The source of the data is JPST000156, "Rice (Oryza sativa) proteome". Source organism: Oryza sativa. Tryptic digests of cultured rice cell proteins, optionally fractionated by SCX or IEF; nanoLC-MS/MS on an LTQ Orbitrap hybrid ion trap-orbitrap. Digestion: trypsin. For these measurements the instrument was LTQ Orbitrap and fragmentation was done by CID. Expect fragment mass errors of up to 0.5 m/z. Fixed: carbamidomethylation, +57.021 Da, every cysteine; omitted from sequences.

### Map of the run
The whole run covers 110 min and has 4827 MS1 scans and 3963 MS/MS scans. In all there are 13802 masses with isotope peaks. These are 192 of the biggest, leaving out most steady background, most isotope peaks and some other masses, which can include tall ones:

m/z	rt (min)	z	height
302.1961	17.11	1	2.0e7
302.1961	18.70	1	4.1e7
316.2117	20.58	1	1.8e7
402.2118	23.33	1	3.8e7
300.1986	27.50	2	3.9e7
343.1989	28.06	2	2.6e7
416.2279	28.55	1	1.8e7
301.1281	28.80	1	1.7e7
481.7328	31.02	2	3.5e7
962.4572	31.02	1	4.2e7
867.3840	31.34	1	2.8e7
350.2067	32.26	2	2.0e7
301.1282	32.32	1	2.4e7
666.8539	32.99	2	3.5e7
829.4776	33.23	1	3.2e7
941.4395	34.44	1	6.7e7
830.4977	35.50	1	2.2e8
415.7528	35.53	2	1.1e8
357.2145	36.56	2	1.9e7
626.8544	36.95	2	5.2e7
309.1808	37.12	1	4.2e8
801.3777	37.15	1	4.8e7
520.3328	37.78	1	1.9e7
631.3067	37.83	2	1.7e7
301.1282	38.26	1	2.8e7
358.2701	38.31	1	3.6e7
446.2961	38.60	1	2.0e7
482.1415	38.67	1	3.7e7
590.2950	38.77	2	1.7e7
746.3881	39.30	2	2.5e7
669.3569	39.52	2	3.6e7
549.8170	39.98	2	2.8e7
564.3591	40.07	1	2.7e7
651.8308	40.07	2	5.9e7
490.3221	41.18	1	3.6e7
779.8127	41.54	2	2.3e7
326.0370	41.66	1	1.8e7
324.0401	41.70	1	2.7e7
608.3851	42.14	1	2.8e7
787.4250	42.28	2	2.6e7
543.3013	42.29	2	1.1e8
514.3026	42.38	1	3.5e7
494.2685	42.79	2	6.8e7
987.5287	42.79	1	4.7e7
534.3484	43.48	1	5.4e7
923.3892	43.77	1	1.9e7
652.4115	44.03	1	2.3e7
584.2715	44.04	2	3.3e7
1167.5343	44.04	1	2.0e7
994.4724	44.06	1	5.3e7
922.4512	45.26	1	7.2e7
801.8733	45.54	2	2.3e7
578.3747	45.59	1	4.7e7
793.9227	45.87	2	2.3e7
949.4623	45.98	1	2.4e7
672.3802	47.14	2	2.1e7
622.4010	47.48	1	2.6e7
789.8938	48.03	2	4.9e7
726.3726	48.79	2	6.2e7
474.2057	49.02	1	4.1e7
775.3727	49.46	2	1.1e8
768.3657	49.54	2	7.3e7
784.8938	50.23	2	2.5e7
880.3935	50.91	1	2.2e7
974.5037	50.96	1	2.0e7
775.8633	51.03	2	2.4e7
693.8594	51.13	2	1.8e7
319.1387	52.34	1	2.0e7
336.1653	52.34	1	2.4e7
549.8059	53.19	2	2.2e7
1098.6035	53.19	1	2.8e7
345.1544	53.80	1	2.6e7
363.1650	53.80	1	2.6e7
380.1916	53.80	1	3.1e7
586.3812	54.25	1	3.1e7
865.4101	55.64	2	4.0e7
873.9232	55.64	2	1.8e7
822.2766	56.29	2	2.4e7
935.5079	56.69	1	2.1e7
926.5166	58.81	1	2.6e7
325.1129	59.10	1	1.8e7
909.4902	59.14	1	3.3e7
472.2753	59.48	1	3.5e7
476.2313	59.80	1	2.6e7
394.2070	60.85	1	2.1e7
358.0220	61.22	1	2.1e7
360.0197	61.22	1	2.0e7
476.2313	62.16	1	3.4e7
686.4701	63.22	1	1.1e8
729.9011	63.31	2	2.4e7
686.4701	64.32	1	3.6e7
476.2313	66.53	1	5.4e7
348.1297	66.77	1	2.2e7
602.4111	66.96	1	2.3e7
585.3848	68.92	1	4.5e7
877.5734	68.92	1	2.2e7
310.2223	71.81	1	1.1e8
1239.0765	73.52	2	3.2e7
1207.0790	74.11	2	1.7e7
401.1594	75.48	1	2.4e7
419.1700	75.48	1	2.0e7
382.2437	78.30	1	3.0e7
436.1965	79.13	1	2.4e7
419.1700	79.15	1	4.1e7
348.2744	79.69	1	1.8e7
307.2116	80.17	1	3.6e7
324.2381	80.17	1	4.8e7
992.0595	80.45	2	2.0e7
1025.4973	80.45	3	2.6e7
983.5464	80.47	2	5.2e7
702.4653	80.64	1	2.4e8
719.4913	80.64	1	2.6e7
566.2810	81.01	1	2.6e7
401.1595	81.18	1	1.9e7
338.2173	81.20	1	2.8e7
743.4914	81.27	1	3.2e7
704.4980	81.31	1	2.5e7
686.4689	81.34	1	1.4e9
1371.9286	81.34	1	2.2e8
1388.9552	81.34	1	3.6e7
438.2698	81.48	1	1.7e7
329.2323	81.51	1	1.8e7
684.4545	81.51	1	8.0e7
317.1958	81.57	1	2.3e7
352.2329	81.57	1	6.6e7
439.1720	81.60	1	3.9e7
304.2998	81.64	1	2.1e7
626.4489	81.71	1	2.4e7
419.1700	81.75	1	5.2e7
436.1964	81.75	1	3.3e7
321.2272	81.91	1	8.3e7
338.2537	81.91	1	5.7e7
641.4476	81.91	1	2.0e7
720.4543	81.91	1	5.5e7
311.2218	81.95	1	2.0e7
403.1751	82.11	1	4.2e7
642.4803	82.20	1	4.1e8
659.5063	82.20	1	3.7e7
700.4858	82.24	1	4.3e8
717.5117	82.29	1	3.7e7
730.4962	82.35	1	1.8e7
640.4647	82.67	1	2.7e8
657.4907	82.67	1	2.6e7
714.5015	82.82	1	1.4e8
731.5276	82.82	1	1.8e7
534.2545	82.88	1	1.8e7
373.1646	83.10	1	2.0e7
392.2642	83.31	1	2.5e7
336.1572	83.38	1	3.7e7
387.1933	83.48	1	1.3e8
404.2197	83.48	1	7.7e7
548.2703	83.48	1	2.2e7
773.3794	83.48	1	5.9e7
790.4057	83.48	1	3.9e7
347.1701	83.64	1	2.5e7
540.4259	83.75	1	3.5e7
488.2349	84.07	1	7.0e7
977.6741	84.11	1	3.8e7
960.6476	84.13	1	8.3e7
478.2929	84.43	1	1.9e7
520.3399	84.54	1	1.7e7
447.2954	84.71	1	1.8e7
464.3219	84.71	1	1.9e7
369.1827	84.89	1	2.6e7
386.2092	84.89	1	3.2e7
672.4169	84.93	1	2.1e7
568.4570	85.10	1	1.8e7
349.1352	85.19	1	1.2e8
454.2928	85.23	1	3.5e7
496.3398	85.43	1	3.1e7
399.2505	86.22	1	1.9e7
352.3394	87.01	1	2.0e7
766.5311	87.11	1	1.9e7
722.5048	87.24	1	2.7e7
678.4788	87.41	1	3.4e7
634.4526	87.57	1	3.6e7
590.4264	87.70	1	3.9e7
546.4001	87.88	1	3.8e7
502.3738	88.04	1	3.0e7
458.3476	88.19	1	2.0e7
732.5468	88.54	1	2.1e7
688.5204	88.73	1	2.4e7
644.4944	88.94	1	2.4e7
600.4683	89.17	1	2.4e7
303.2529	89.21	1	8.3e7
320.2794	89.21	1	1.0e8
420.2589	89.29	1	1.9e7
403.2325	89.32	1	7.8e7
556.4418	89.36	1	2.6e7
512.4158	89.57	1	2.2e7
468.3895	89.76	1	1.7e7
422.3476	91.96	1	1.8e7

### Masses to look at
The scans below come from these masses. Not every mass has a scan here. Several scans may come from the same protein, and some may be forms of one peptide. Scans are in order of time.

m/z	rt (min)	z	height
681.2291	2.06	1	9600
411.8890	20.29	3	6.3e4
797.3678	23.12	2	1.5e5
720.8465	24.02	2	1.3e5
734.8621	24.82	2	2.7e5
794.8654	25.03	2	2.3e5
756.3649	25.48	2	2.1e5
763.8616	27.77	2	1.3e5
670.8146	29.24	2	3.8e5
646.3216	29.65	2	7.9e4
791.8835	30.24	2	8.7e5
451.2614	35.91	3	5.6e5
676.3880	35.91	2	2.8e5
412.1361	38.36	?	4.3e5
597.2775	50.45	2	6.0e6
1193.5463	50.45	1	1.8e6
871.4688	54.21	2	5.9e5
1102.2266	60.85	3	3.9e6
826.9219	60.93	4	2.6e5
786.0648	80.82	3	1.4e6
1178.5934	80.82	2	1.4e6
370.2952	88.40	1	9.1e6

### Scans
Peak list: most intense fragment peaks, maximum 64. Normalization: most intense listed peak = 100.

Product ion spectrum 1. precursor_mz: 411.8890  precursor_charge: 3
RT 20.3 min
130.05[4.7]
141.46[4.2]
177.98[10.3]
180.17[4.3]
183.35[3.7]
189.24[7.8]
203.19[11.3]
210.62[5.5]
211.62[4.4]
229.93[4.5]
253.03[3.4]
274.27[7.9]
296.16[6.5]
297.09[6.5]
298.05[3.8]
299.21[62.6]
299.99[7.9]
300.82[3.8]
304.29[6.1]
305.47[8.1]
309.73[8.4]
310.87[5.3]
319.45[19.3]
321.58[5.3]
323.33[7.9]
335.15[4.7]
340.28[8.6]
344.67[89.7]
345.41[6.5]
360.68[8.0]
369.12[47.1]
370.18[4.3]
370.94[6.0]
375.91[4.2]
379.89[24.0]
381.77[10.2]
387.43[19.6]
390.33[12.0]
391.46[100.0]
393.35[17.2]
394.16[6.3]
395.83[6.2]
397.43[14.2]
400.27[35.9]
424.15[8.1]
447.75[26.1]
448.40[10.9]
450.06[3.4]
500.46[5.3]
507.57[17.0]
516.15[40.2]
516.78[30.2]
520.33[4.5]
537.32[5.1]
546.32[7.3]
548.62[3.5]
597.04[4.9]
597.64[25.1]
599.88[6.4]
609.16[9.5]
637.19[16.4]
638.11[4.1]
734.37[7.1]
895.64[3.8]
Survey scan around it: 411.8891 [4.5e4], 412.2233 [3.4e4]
Identified fragments: 203.19 b2, 274.27 y2, 299.21 y5²⁺ or y7³⁺, 319.45 b5²⁺, 340.28 b3, 344.67 y8³⁺, 387.43 y3, 424.15 b7²⁺, 447.75 y7²⁺, 516.15 y8²⁺, 597.64 y5, 637.19 b5, 638.11 b5 13C, 734.37 b6
Likeliest peptide: TTHCHPILVR (99%)

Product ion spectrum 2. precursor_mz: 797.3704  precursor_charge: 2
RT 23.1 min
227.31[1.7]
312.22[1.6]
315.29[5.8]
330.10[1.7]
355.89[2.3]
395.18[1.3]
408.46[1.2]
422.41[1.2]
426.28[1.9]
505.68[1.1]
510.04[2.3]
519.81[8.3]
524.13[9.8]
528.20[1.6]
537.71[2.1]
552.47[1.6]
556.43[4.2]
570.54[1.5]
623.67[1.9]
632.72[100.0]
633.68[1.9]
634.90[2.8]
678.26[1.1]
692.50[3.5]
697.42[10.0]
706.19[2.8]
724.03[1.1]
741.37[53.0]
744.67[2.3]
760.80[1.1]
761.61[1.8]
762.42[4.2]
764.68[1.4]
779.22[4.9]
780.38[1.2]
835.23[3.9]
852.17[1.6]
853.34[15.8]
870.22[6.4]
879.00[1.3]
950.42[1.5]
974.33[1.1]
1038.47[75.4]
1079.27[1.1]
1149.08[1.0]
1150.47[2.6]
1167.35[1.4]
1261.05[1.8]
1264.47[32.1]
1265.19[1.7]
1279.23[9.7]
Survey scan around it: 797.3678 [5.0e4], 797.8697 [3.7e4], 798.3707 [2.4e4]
Identified fragments: 315.29 y3, 519.81 y10²⁺, 556.43 b5, 632.72 y12²⁺, 697.42 y13²⁺, 706.19 b7-H2O, 741.37 y7, 835.23 b8-H2O, 853.34 b8, 870.22 y8, 1038.47 y10, 1264.47 y12, 1279.23 b12
Likeliest peptide: EAEPEPAEPEAEPAK (99%)

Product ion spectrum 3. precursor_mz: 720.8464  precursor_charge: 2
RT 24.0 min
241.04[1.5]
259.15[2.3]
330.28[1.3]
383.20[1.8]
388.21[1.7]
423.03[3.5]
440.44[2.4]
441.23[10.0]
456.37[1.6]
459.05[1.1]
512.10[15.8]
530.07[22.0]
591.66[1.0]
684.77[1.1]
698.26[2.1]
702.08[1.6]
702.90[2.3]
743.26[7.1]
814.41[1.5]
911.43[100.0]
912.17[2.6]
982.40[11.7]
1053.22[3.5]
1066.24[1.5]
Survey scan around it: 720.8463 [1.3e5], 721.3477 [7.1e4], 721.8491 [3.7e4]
Identified fragments: 259.15 b2, 441.23 b4-H2O, 459.05 b4, 512.10 b5-H2O, 530.07 b5, 698.26 b7, 743.26 y7, 911.43 y9, 982.40 y10, 1053.22 y11
Likeliest peptide: EEEAAPAPAAEEVK (99%)

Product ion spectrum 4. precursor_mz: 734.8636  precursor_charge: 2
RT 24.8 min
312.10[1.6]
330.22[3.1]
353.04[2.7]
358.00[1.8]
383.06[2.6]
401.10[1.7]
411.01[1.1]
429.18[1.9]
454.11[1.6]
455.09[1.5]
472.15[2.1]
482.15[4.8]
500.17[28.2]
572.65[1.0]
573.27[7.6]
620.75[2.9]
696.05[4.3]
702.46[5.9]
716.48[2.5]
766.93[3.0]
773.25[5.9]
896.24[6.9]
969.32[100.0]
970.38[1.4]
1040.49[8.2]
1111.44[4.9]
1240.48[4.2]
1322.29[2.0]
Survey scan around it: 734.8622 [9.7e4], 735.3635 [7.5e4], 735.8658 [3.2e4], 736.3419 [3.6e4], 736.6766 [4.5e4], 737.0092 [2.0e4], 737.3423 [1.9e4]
Identified fragments: 358.00 b3, 429.18 b4, 472.15 a5, 482.15 b5-H2O, 500.17 b5, 573.27 y5, 620.75 y12²⁺, 696.05 b7, 702.46 y6, 773.25 y7, 896.24 b9, 969.32 y9, 970.38 y9 13C, 1040.49 y10, 1111.44 y11, 1240.48 y12
Likeliest peptide: VEEAAPVAEPEAEK (99%)

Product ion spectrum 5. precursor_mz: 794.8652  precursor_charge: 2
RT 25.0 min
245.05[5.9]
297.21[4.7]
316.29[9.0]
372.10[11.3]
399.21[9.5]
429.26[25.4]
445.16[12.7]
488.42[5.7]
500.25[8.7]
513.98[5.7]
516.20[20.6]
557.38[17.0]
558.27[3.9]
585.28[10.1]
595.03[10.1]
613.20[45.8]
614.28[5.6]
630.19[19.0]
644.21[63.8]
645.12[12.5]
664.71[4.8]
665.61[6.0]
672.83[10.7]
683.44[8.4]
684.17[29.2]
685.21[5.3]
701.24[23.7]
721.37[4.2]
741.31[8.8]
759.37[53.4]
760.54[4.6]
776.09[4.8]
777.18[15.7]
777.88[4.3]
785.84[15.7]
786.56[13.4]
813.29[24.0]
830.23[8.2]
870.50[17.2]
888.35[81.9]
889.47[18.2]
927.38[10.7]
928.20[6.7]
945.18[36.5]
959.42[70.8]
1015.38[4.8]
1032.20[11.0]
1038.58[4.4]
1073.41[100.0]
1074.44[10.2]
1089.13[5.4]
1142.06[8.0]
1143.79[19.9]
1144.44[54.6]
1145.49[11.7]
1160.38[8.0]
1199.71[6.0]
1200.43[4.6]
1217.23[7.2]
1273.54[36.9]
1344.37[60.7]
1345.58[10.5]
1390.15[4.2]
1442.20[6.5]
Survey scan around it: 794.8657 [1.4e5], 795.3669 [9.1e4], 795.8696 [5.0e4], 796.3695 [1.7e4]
Identified fragments: 245.05 b2, 316.29 b3, 372.10 y4, 429.26 y5, 445.16 b4, 500.25 y6, 516.20 b5, 557.38 y7, 558.27 y7 13C, 613.20 b6-NH3, 614.28 b6-NH3 13C, 630.19 b6, 644.21 y8, 645.12 y8 13C, 672.83 y15²⁺, 684.17 b7-NH3, 685.21 b7-NH3 13C, 701.24 b7, 741.31 y9-H2O, 759.37 y9, 760.54 y9 13C, 785.84 p-H2O²⁺, 813.29 b8-NH3, 830.23 b8, 888.35 y10, 889.47 y10 13C, 927.38 b9-H2O, 928.20 b9-H2O 13C, 945.18 b9, 959.42 y11, 1015.38 b10-NH3, 1073.41 y12, 1074.44 y12 13C, 1144.44 y13, 1145.49 y13 13C, 1160.38 b12, 1200.43 b13-NH3, 1273.54 y14, 1344.37 y15
Likeliest peptide: PFAEANAEDSGAGPGAK (99%)

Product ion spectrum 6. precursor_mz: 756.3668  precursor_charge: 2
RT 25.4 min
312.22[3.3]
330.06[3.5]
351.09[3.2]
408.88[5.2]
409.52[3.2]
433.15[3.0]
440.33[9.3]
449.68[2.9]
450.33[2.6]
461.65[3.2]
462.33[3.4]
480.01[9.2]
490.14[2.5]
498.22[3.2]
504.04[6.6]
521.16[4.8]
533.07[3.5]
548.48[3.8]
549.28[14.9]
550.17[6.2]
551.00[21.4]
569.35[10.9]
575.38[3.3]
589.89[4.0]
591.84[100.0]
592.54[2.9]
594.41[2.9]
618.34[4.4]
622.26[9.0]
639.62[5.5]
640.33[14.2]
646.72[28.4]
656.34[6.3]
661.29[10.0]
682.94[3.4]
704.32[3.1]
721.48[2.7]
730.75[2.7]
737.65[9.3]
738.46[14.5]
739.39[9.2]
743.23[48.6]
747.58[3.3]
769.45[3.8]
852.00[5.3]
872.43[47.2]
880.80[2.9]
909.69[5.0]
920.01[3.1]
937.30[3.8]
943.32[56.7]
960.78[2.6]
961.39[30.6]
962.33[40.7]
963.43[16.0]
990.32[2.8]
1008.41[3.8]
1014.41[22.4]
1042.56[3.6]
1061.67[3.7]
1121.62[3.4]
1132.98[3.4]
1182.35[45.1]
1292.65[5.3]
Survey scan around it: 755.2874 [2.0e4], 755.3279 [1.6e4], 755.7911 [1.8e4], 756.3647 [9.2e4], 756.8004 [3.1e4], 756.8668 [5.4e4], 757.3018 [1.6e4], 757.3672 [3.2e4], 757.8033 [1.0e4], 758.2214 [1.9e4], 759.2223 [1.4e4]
Identified fragments: 330.06 b3, 480.01 b5-H2O, 498.22 b5, 504.04 y4, 551.00 b6-H2O, 569.35 b6, 575.38 y5, 591.84 y12²⁺, 622.26 b7-H2O, 640.33 b7, 656.34 y13²⁺, 743.23 y7, 872.43 y8, 937.30 b10, 943.32 y9, 990.32 b11-H2O, 1008.41 b11, 1014.41 y10, 1182.35 y12
Likeliest peptide: EAEPAAAEPAAEEVK (99%)

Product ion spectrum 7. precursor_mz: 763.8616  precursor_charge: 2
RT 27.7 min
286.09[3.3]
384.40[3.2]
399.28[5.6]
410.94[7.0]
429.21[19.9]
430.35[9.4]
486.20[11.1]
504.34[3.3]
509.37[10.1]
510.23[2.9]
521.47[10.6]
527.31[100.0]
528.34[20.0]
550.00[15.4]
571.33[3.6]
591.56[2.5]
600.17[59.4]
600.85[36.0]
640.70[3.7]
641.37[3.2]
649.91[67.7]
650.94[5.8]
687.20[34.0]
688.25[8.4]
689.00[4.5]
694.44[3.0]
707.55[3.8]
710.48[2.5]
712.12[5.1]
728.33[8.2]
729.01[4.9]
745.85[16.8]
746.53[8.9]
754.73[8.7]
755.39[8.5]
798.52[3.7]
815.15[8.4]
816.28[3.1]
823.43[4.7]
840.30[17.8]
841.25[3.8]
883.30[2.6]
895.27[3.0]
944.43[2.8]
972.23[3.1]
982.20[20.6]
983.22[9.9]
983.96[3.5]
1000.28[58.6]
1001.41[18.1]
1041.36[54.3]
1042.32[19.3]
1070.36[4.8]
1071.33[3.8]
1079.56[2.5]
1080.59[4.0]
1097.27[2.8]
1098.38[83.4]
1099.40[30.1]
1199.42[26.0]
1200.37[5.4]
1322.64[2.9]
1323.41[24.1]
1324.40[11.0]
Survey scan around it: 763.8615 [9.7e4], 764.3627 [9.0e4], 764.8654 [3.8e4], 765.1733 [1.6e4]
Identified fragments: 429.21 b4, 486.20 b5, 521.47 y9²⁺, 527.31 y5, 528.34 y5 13C, 600.17 y11²⁺, 640.70 y12-H2O²⁺, 649.91 y12²⁺, 687.20 y6, 688.25 y6 13C, 712.12 b7, 754.73 p-H2O²⁺, 815.15 y7, 816.28 y7 13C, 823.43 b8-NH3, 840.30 b8, 841.25 b8 13C, 944.43 y8, 1000.28 b9, 1001.41 b9 13C, 1041.36 y9, 1042.32 y9 13C, 1097.27 b10, 1098.38 y10, 1099.40 y10 13C, 1199.42 y11, 1200.37 y11 13C, 1323.41 b12, 1324.40 b12 13C
Likeliest peptide: IDVTGPEQCPPEGK (99%)

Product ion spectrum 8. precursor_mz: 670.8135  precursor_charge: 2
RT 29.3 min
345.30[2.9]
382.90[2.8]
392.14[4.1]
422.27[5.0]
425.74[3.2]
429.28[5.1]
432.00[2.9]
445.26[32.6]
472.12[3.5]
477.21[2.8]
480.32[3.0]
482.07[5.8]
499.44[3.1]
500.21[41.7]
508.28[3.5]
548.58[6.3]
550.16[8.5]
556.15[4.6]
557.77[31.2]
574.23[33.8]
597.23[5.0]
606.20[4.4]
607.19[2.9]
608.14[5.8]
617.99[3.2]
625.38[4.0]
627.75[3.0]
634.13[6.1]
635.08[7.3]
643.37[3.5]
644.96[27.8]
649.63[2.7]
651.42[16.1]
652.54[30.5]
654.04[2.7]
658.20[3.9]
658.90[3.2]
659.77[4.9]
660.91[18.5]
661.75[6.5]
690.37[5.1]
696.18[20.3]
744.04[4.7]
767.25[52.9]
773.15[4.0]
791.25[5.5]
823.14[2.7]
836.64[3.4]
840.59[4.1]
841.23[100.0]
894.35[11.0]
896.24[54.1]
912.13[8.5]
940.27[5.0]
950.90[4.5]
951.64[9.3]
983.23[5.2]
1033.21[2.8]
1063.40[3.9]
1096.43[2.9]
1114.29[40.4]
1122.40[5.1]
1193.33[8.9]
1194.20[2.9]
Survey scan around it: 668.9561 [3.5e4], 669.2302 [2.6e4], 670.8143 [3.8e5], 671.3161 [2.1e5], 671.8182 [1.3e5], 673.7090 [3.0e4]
Against scan 4, this peptide measures about 128.10 Da lighter. The peaks in common include that scan's b5, b7 and b9. Shifted by that mass: that scan's y5 to 445.26 (y4 here), y6 to 574.23 (y5 here), y7 to 644.96 (y6 here), y9 to 841.23 (y8 here), y10 to 912.13 (y9 here).
Identified fragments: 445.26 y4, 472.12 a5, 482.07 b5-H2O, 500.21 b5, 556.15 y5-H2O, 574.23 y5, 597.23 b6, 644.96 y6, 696.18 b7, 744.04 y7, 767.25 b8, 823.14 y8-H2O, 841.23 y8, 894.35 y9-H2O, 896.24 b9, 912.13 y9, 983.23 y10, 1122.40 b11, 1193.33 b12, 1194.20 b12 13C
Likeliest peptide: VEEAAPVAEPEAE (99%)

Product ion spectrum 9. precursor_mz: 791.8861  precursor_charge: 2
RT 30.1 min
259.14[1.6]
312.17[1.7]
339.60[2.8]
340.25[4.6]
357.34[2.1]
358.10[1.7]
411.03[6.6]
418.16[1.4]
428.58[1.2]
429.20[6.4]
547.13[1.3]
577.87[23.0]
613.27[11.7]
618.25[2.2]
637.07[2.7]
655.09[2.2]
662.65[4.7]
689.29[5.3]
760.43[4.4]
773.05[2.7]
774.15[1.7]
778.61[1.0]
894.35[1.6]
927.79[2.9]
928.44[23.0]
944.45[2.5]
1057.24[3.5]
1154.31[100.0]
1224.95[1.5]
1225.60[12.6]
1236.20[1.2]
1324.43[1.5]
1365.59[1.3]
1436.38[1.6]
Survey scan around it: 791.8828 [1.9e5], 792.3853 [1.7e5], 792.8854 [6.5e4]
Identified fragments: 340.25 b3-H2O, 411.03 b4-H2O, 418.16 y4, 429.20 b4, 547.13 y5, 577.87 y12²⁺, 613.27 y13²⁺, 618.25 y6, 637.07 b6-H2O, 655.09 b6, 662.65 y14²⁺, 689.29 y7, 760.43 y8, 894.35 b9, 928.44 y10, 1057.24 y11, 1154.31 y12, 1225.60 y13, 1365.59 b14
Likeliest peptide: EEVAPEPAAAAEAEAK (99%)

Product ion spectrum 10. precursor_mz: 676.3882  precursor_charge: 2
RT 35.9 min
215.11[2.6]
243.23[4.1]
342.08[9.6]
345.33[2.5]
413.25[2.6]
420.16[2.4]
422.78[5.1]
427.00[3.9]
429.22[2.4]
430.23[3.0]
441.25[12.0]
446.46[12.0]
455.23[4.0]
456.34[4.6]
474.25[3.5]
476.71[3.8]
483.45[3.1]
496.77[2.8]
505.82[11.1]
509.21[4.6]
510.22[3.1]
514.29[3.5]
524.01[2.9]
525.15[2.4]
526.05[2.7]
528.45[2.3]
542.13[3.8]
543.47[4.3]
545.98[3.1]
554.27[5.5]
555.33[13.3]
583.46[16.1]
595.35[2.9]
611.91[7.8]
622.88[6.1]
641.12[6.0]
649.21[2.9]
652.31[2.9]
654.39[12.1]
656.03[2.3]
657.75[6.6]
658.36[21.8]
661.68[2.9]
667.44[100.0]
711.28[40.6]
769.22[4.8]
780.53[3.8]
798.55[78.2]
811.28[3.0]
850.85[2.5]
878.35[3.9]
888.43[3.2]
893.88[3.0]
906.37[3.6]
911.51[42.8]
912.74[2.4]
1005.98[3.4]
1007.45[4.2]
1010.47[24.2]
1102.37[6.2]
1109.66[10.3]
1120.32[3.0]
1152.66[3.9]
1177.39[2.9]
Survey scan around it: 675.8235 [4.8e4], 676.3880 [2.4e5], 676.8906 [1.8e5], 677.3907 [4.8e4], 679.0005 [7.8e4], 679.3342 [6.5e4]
Identified fragments: 243.23 b2, 342.08 b3, 345.33 y3, 413.25 a4, 429.22 y4-NH3, 441.25 b4, 446.46 y4, 505.82 y10²⁺, 554.27 b5, 555.33 y11²⁺, 583.46 y5, 654.39 y6, 667.44 p-H2O²⁺, 711.28 y7, 780.53 y8-H2O, 798.55 y8, 888.43 b9-H2O, 906.37 b9, 911.51 y9, 1007.45 b10, 1010.47 y10, 1109.66 y11
Likeliest peptide: EIVVLSGAHTLGR (99%)

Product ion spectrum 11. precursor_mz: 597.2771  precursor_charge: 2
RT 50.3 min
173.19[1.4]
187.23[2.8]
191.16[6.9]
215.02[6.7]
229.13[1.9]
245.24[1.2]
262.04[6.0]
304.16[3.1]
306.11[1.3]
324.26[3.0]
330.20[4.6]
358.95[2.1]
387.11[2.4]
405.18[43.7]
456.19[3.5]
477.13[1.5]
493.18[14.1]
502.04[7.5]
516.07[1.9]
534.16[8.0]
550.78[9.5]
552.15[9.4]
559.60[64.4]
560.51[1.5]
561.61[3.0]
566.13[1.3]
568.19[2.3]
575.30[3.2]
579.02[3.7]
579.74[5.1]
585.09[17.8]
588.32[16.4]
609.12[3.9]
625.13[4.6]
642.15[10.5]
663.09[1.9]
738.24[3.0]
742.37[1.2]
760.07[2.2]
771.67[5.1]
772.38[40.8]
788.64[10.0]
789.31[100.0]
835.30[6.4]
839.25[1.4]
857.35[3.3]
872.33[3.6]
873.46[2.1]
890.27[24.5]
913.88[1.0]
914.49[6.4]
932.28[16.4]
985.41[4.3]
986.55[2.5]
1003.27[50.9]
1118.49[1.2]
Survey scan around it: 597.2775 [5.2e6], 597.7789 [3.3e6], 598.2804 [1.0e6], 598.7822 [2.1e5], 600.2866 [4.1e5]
Identified fragments: 191.16 y2, 262.04 b2, 304.16 y3, 358.95 b3, 387.11 y4-H2O, 405.18 y4, 456.19 b4, 534.16 y5-H2O, 552.15 y5, 568.19 b5-NH3, 585.09 b5, 588.32 p-H2O²⁺, 609.12 y6, 625.13 b6-NH3, 642.15 b6, 738.24 y7, 772.38 b7-NH3, 789.31 b7, 835.30 y8, 872.33 b8-H2O, 873.46 b8-H2O 13C, 890.27 b8, 914.49 y9-H2O, 932.28 y9, 985.41 b9-H2O, 986.55 b9-H2O 13C, 1003.27 b9, 1118.49 b10
Likeliest peptide: FNPPEGFTLDG (99%)

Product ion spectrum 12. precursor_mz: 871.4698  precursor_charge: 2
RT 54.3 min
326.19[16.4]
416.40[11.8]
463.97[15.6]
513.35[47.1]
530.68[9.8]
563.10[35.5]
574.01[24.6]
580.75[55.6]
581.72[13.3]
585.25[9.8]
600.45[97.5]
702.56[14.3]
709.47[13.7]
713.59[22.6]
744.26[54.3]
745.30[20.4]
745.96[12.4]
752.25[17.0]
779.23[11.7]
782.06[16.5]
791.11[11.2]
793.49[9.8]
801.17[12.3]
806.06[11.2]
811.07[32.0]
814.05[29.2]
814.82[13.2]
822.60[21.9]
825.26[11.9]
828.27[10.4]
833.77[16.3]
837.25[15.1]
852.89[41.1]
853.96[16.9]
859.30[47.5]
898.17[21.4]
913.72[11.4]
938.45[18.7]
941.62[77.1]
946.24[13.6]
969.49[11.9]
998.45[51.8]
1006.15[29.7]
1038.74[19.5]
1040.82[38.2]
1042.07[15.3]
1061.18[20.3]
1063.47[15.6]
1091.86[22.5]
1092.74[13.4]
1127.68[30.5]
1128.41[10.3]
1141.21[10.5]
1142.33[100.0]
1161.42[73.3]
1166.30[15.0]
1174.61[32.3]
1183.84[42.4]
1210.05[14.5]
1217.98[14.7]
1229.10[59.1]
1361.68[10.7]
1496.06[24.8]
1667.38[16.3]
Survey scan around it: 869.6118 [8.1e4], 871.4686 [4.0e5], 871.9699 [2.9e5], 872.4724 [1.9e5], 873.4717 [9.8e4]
Identified fragments: 416.40 y4, 463.97 b5-H2O, 513.35 y5, 563.10 b6-H2O, 600.45 y6, 713.59 y7, 744.26 b7, 745.30 b7 13C, 801.17 b8, 941.62 y9, 998.45 y10, 1142.33 b11, 1161.42 y11, 1361.68 y13
Likeliest peptide: (+42.01)-AAPVTVYGPMISPAVAR (99%)

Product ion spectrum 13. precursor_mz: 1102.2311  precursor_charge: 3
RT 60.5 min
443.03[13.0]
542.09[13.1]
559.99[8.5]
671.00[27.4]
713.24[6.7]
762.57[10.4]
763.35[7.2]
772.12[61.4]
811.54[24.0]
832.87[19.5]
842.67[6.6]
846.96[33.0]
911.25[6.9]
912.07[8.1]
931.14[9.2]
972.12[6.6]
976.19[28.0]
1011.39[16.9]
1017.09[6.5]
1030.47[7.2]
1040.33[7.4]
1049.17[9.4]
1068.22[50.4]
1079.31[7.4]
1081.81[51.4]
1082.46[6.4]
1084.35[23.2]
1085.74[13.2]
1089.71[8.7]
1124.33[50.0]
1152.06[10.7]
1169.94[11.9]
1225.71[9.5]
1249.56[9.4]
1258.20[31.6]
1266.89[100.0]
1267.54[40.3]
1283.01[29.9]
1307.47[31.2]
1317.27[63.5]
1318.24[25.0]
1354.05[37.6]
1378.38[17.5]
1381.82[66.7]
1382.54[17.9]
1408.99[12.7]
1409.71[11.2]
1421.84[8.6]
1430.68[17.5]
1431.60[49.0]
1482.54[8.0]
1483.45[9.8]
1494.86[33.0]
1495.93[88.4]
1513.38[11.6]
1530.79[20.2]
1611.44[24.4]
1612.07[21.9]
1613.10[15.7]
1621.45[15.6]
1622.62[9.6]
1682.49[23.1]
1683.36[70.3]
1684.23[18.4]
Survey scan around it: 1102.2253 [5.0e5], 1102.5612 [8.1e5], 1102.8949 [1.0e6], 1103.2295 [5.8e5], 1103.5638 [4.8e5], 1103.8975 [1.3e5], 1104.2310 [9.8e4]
Identified fragments: 443.03 b4, 542.09 b5, 671.00 b6, 713.24 y15²⁺, 762.57 y16²⁺, 772.12 b7, 811.54 y17²⁺, 842.67 b16²⁺, 846.96 y18²⁺, 911.25 y19²⁺, 931.14 b18-H2O²⁺, 976.19 y20²⁺, 1011.39 y21²⁺, 1040.33 b20²⁺, 1068.22 y22²⁺, 1081.81 b21-H2O²⁺, 1124.33 y12, 1266.89 y26²⁺, 1317.27 b27²⁺ or y27²⁺, 1382.54 y28²⁺, 1431.60 y29²⁺, 1483.45 b14, 1495.93 y30²⁺ or b30²⁺, 1621.45 y17, 1622.62 y17 13C, 1683.36 b16, 1684.23 b16 13C
Likeliest peptide: (+42.01)-ATVEVETPTTVLAEEAPVEATPAAAAAEVEAPK (90%)

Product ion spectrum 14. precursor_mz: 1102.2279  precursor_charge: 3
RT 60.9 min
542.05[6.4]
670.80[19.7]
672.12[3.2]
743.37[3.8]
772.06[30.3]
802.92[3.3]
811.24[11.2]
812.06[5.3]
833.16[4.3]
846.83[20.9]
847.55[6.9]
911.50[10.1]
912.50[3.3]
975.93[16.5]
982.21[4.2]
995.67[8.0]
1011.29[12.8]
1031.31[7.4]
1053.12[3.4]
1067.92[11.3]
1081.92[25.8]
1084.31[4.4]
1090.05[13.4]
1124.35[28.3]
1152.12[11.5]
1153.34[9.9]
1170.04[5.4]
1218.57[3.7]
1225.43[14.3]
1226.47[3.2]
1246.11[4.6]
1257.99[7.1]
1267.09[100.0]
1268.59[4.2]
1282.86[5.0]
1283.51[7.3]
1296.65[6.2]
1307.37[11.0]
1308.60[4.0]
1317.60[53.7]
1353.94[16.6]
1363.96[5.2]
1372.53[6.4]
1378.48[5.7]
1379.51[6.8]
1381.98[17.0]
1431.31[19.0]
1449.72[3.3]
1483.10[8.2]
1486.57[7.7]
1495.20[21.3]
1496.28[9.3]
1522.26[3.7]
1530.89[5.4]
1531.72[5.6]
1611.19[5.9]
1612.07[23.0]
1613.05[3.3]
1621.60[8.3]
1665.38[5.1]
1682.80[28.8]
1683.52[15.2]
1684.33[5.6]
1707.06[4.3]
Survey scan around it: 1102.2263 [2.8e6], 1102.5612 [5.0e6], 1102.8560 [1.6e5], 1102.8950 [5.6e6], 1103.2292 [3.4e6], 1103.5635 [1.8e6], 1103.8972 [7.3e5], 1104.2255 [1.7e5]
Same precursor as scan 13 and at about the same time. The peaks in common include that scan's y17, y17²⁺, y18²⁺, y19²⁺, y20²⁺, y21²⁺, y22²⁺ and y26²⁺.
Identified fragments: 542.05 b5, 672.12 y6, 743.37 y7, 772.06 b7, 811.24 y17²⁺, 833.16 b16-H2O²⁺, 846.83 y18²⁺, 911.50 y19²⁺, 975.93 y20²⁺, 1011.29 y21²⁺, 1031.31 b20-H2O²⁺, 1067.92 y22²⁺, 1081.92 b21-H2O²⁺, 1124.35 y12, 1218.57 y25²⁺, 1225.43 y13, 1226.47 y13 13C, 1246.11 b25²⁺, 1257.99 y26-H2O²⁺, 1267.09 y26²⁺, 1283.51 b12, 1296.65 y14, 1317.60 y27²⁺, 1372.53 b28-H2O²⁺, 1381.98 y28²⁺ or b28²⁺, 1431.31 b29²⁺ or y29²⁺, 1486.57 b30-H2O²⁺, 1522.26 b31-H2O²⁺, 1621.60 y17, 1683.52 b16, 1684.33 b16 13C
Likeliest peptide: (+42.01)-ATVEVETPTTVLAEEAPVEATPAAAAAEVEAPK (99%)

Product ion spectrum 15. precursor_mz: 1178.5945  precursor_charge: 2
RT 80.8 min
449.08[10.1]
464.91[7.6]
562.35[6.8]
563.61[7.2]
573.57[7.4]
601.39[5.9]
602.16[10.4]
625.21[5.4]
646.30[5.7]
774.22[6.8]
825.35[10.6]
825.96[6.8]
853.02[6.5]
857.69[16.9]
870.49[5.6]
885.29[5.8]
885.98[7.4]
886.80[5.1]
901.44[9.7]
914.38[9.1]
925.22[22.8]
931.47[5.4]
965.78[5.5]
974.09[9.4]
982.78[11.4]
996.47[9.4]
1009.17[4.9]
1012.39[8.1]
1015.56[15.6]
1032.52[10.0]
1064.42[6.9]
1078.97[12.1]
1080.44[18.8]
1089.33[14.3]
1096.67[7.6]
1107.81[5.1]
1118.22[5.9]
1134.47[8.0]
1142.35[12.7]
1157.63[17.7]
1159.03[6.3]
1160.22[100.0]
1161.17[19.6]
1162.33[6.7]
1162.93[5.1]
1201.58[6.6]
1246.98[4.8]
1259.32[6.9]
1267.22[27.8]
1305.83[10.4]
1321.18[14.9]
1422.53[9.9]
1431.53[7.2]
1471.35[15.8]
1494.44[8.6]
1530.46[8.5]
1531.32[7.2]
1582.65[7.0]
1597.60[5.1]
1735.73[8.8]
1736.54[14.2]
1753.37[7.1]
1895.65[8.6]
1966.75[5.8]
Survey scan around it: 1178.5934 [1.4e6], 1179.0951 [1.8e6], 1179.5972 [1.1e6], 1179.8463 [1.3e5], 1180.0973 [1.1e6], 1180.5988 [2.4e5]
Identified fragments: 602.16 y6, 774.22 y8, 925.22 b10, 1089.33 y11, 1259.32 y13, 1431.53 y15, 1582.65 b17
Likeliest peptide: (+42.01)-MEPAAAAAAVTAAVDLSTAAADLGR (90%)

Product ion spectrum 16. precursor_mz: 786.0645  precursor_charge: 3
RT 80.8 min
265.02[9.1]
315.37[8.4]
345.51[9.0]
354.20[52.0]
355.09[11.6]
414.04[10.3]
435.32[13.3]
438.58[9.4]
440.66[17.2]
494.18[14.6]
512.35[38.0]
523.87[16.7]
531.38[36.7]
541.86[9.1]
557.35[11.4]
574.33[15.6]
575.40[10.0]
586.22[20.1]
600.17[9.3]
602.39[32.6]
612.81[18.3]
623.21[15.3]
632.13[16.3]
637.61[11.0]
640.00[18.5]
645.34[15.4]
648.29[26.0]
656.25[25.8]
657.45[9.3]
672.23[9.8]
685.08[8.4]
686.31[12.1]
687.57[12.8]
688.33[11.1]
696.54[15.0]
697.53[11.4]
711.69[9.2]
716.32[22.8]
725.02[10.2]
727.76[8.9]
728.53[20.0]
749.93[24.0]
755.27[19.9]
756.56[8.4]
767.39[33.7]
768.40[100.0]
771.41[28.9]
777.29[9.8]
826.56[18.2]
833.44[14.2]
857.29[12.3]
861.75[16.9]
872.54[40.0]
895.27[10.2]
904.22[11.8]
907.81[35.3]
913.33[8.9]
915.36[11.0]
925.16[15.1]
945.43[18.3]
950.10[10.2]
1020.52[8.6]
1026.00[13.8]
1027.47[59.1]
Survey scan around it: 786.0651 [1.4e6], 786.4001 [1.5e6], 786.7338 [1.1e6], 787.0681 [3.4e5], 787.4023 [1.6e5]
Identified fragments: 531.38 y5, 602.39 y6, 755.27 b8, 826.56 b9, 872.54 y19²⁺, 907.81 y20²⁺, 1027.47 y23²⁺
Likeliest peptide: (+42.01)-MEPAAAAAAVTAAVDLSTAAADLGR (90%)

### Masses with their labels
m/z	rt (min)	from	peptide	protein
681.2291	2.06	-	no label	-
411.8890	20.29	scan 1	TTHCHPILVR	APX7
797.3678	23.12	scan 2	EAEPEPAEPEAEPAK	Os09g0484200 protein (Q0J0T7)
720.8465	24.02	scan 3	EEEAAPAPAAEEVK	Os09g0484200 protein (Q0J0T7)
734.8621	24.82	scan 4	VEEAAPVAEPEAEK	Os09g0484200 protein (Q0J0T7)
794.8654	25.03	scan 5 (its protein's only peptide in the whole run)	PFAEANAEDSGAGPGAK	Protein translation factor SUI1 homolog (B9FKY7) (rests on one peptide)
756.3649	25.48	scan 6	EAEPAAAEPAAEEVK	Os09g0484200 protein (Q0J0T7)
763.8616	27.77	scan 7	IDVTGPEQCPPEGK	APX7
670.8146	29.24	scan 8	VEEAAPVAEPEAE	Os09g0484200 protein (Q0J0T7)
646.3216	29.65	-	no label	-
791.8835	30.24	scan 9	EEVAPEPAAAAEAEAK	Os09g0484200 protein (Q0J0T7)
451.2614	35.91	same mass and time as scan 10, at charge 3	EIVVLSGAHTLGR	APX7
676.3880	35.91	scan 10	EIVVLSGAHTLGR	APX7
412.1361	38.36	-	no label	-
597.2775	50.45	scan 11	FNPPEGFTLDG	APX7
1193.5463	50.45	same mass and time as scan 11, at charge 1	FNPPEGFTLDG	APX7
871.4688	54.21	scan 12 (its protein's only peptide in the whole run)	(+42.01)-AAPVTVYGPMISPAVAR	glutathione transferase (Q8H8E0) (rests on one peptide)
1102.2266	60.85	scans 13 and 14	(+42.01)-ATVEVETPTTVLAEEAPVEATPAAAAAEVEAPK	Os09g0484200 protein (Q0J0T7)
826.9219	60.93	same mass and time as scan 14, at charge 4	(+42.01)-ATVEVETPTTVLAEEAPVEATPAAAAAEVEAPK	Os09g0484200 protein (Q0J0T7)
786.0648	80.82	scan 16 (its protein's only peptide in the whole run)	(+42.01)-MEPAAAAAAVTAAVDLSTAAADLGR	Os02g0168900 protein (Q0E3K6) (rests on one peptide)
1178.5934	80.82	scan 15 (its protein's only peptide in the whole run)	(+42.01)-MEPAAAAAAVTAAVDLSTAAADLGR	Os02g0168900 protein (Q0E3K6) (rests on one peptide)
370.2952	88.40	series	likely an ethoxylated polymer, in a series with steps of C2H4O	-

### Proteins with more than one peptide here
- Scans 1, 7, 10 and 11: 4 peptides of Probable L-ascorbate peroxidase 7, chloroplastic (APX7, Q7XJ02). These scans cover residues 105-114, 200-213, 239-251 and 349-359 of its 359 residues.
- Scans 2, 3, 4, 6, 8, 9, 13 and 14: 7 peptides of Os09g0484200 protein (Os09g0484200, Q0J0T7). These scans cover residues 2-34, 61-106 and 120-147 of its 150 residues.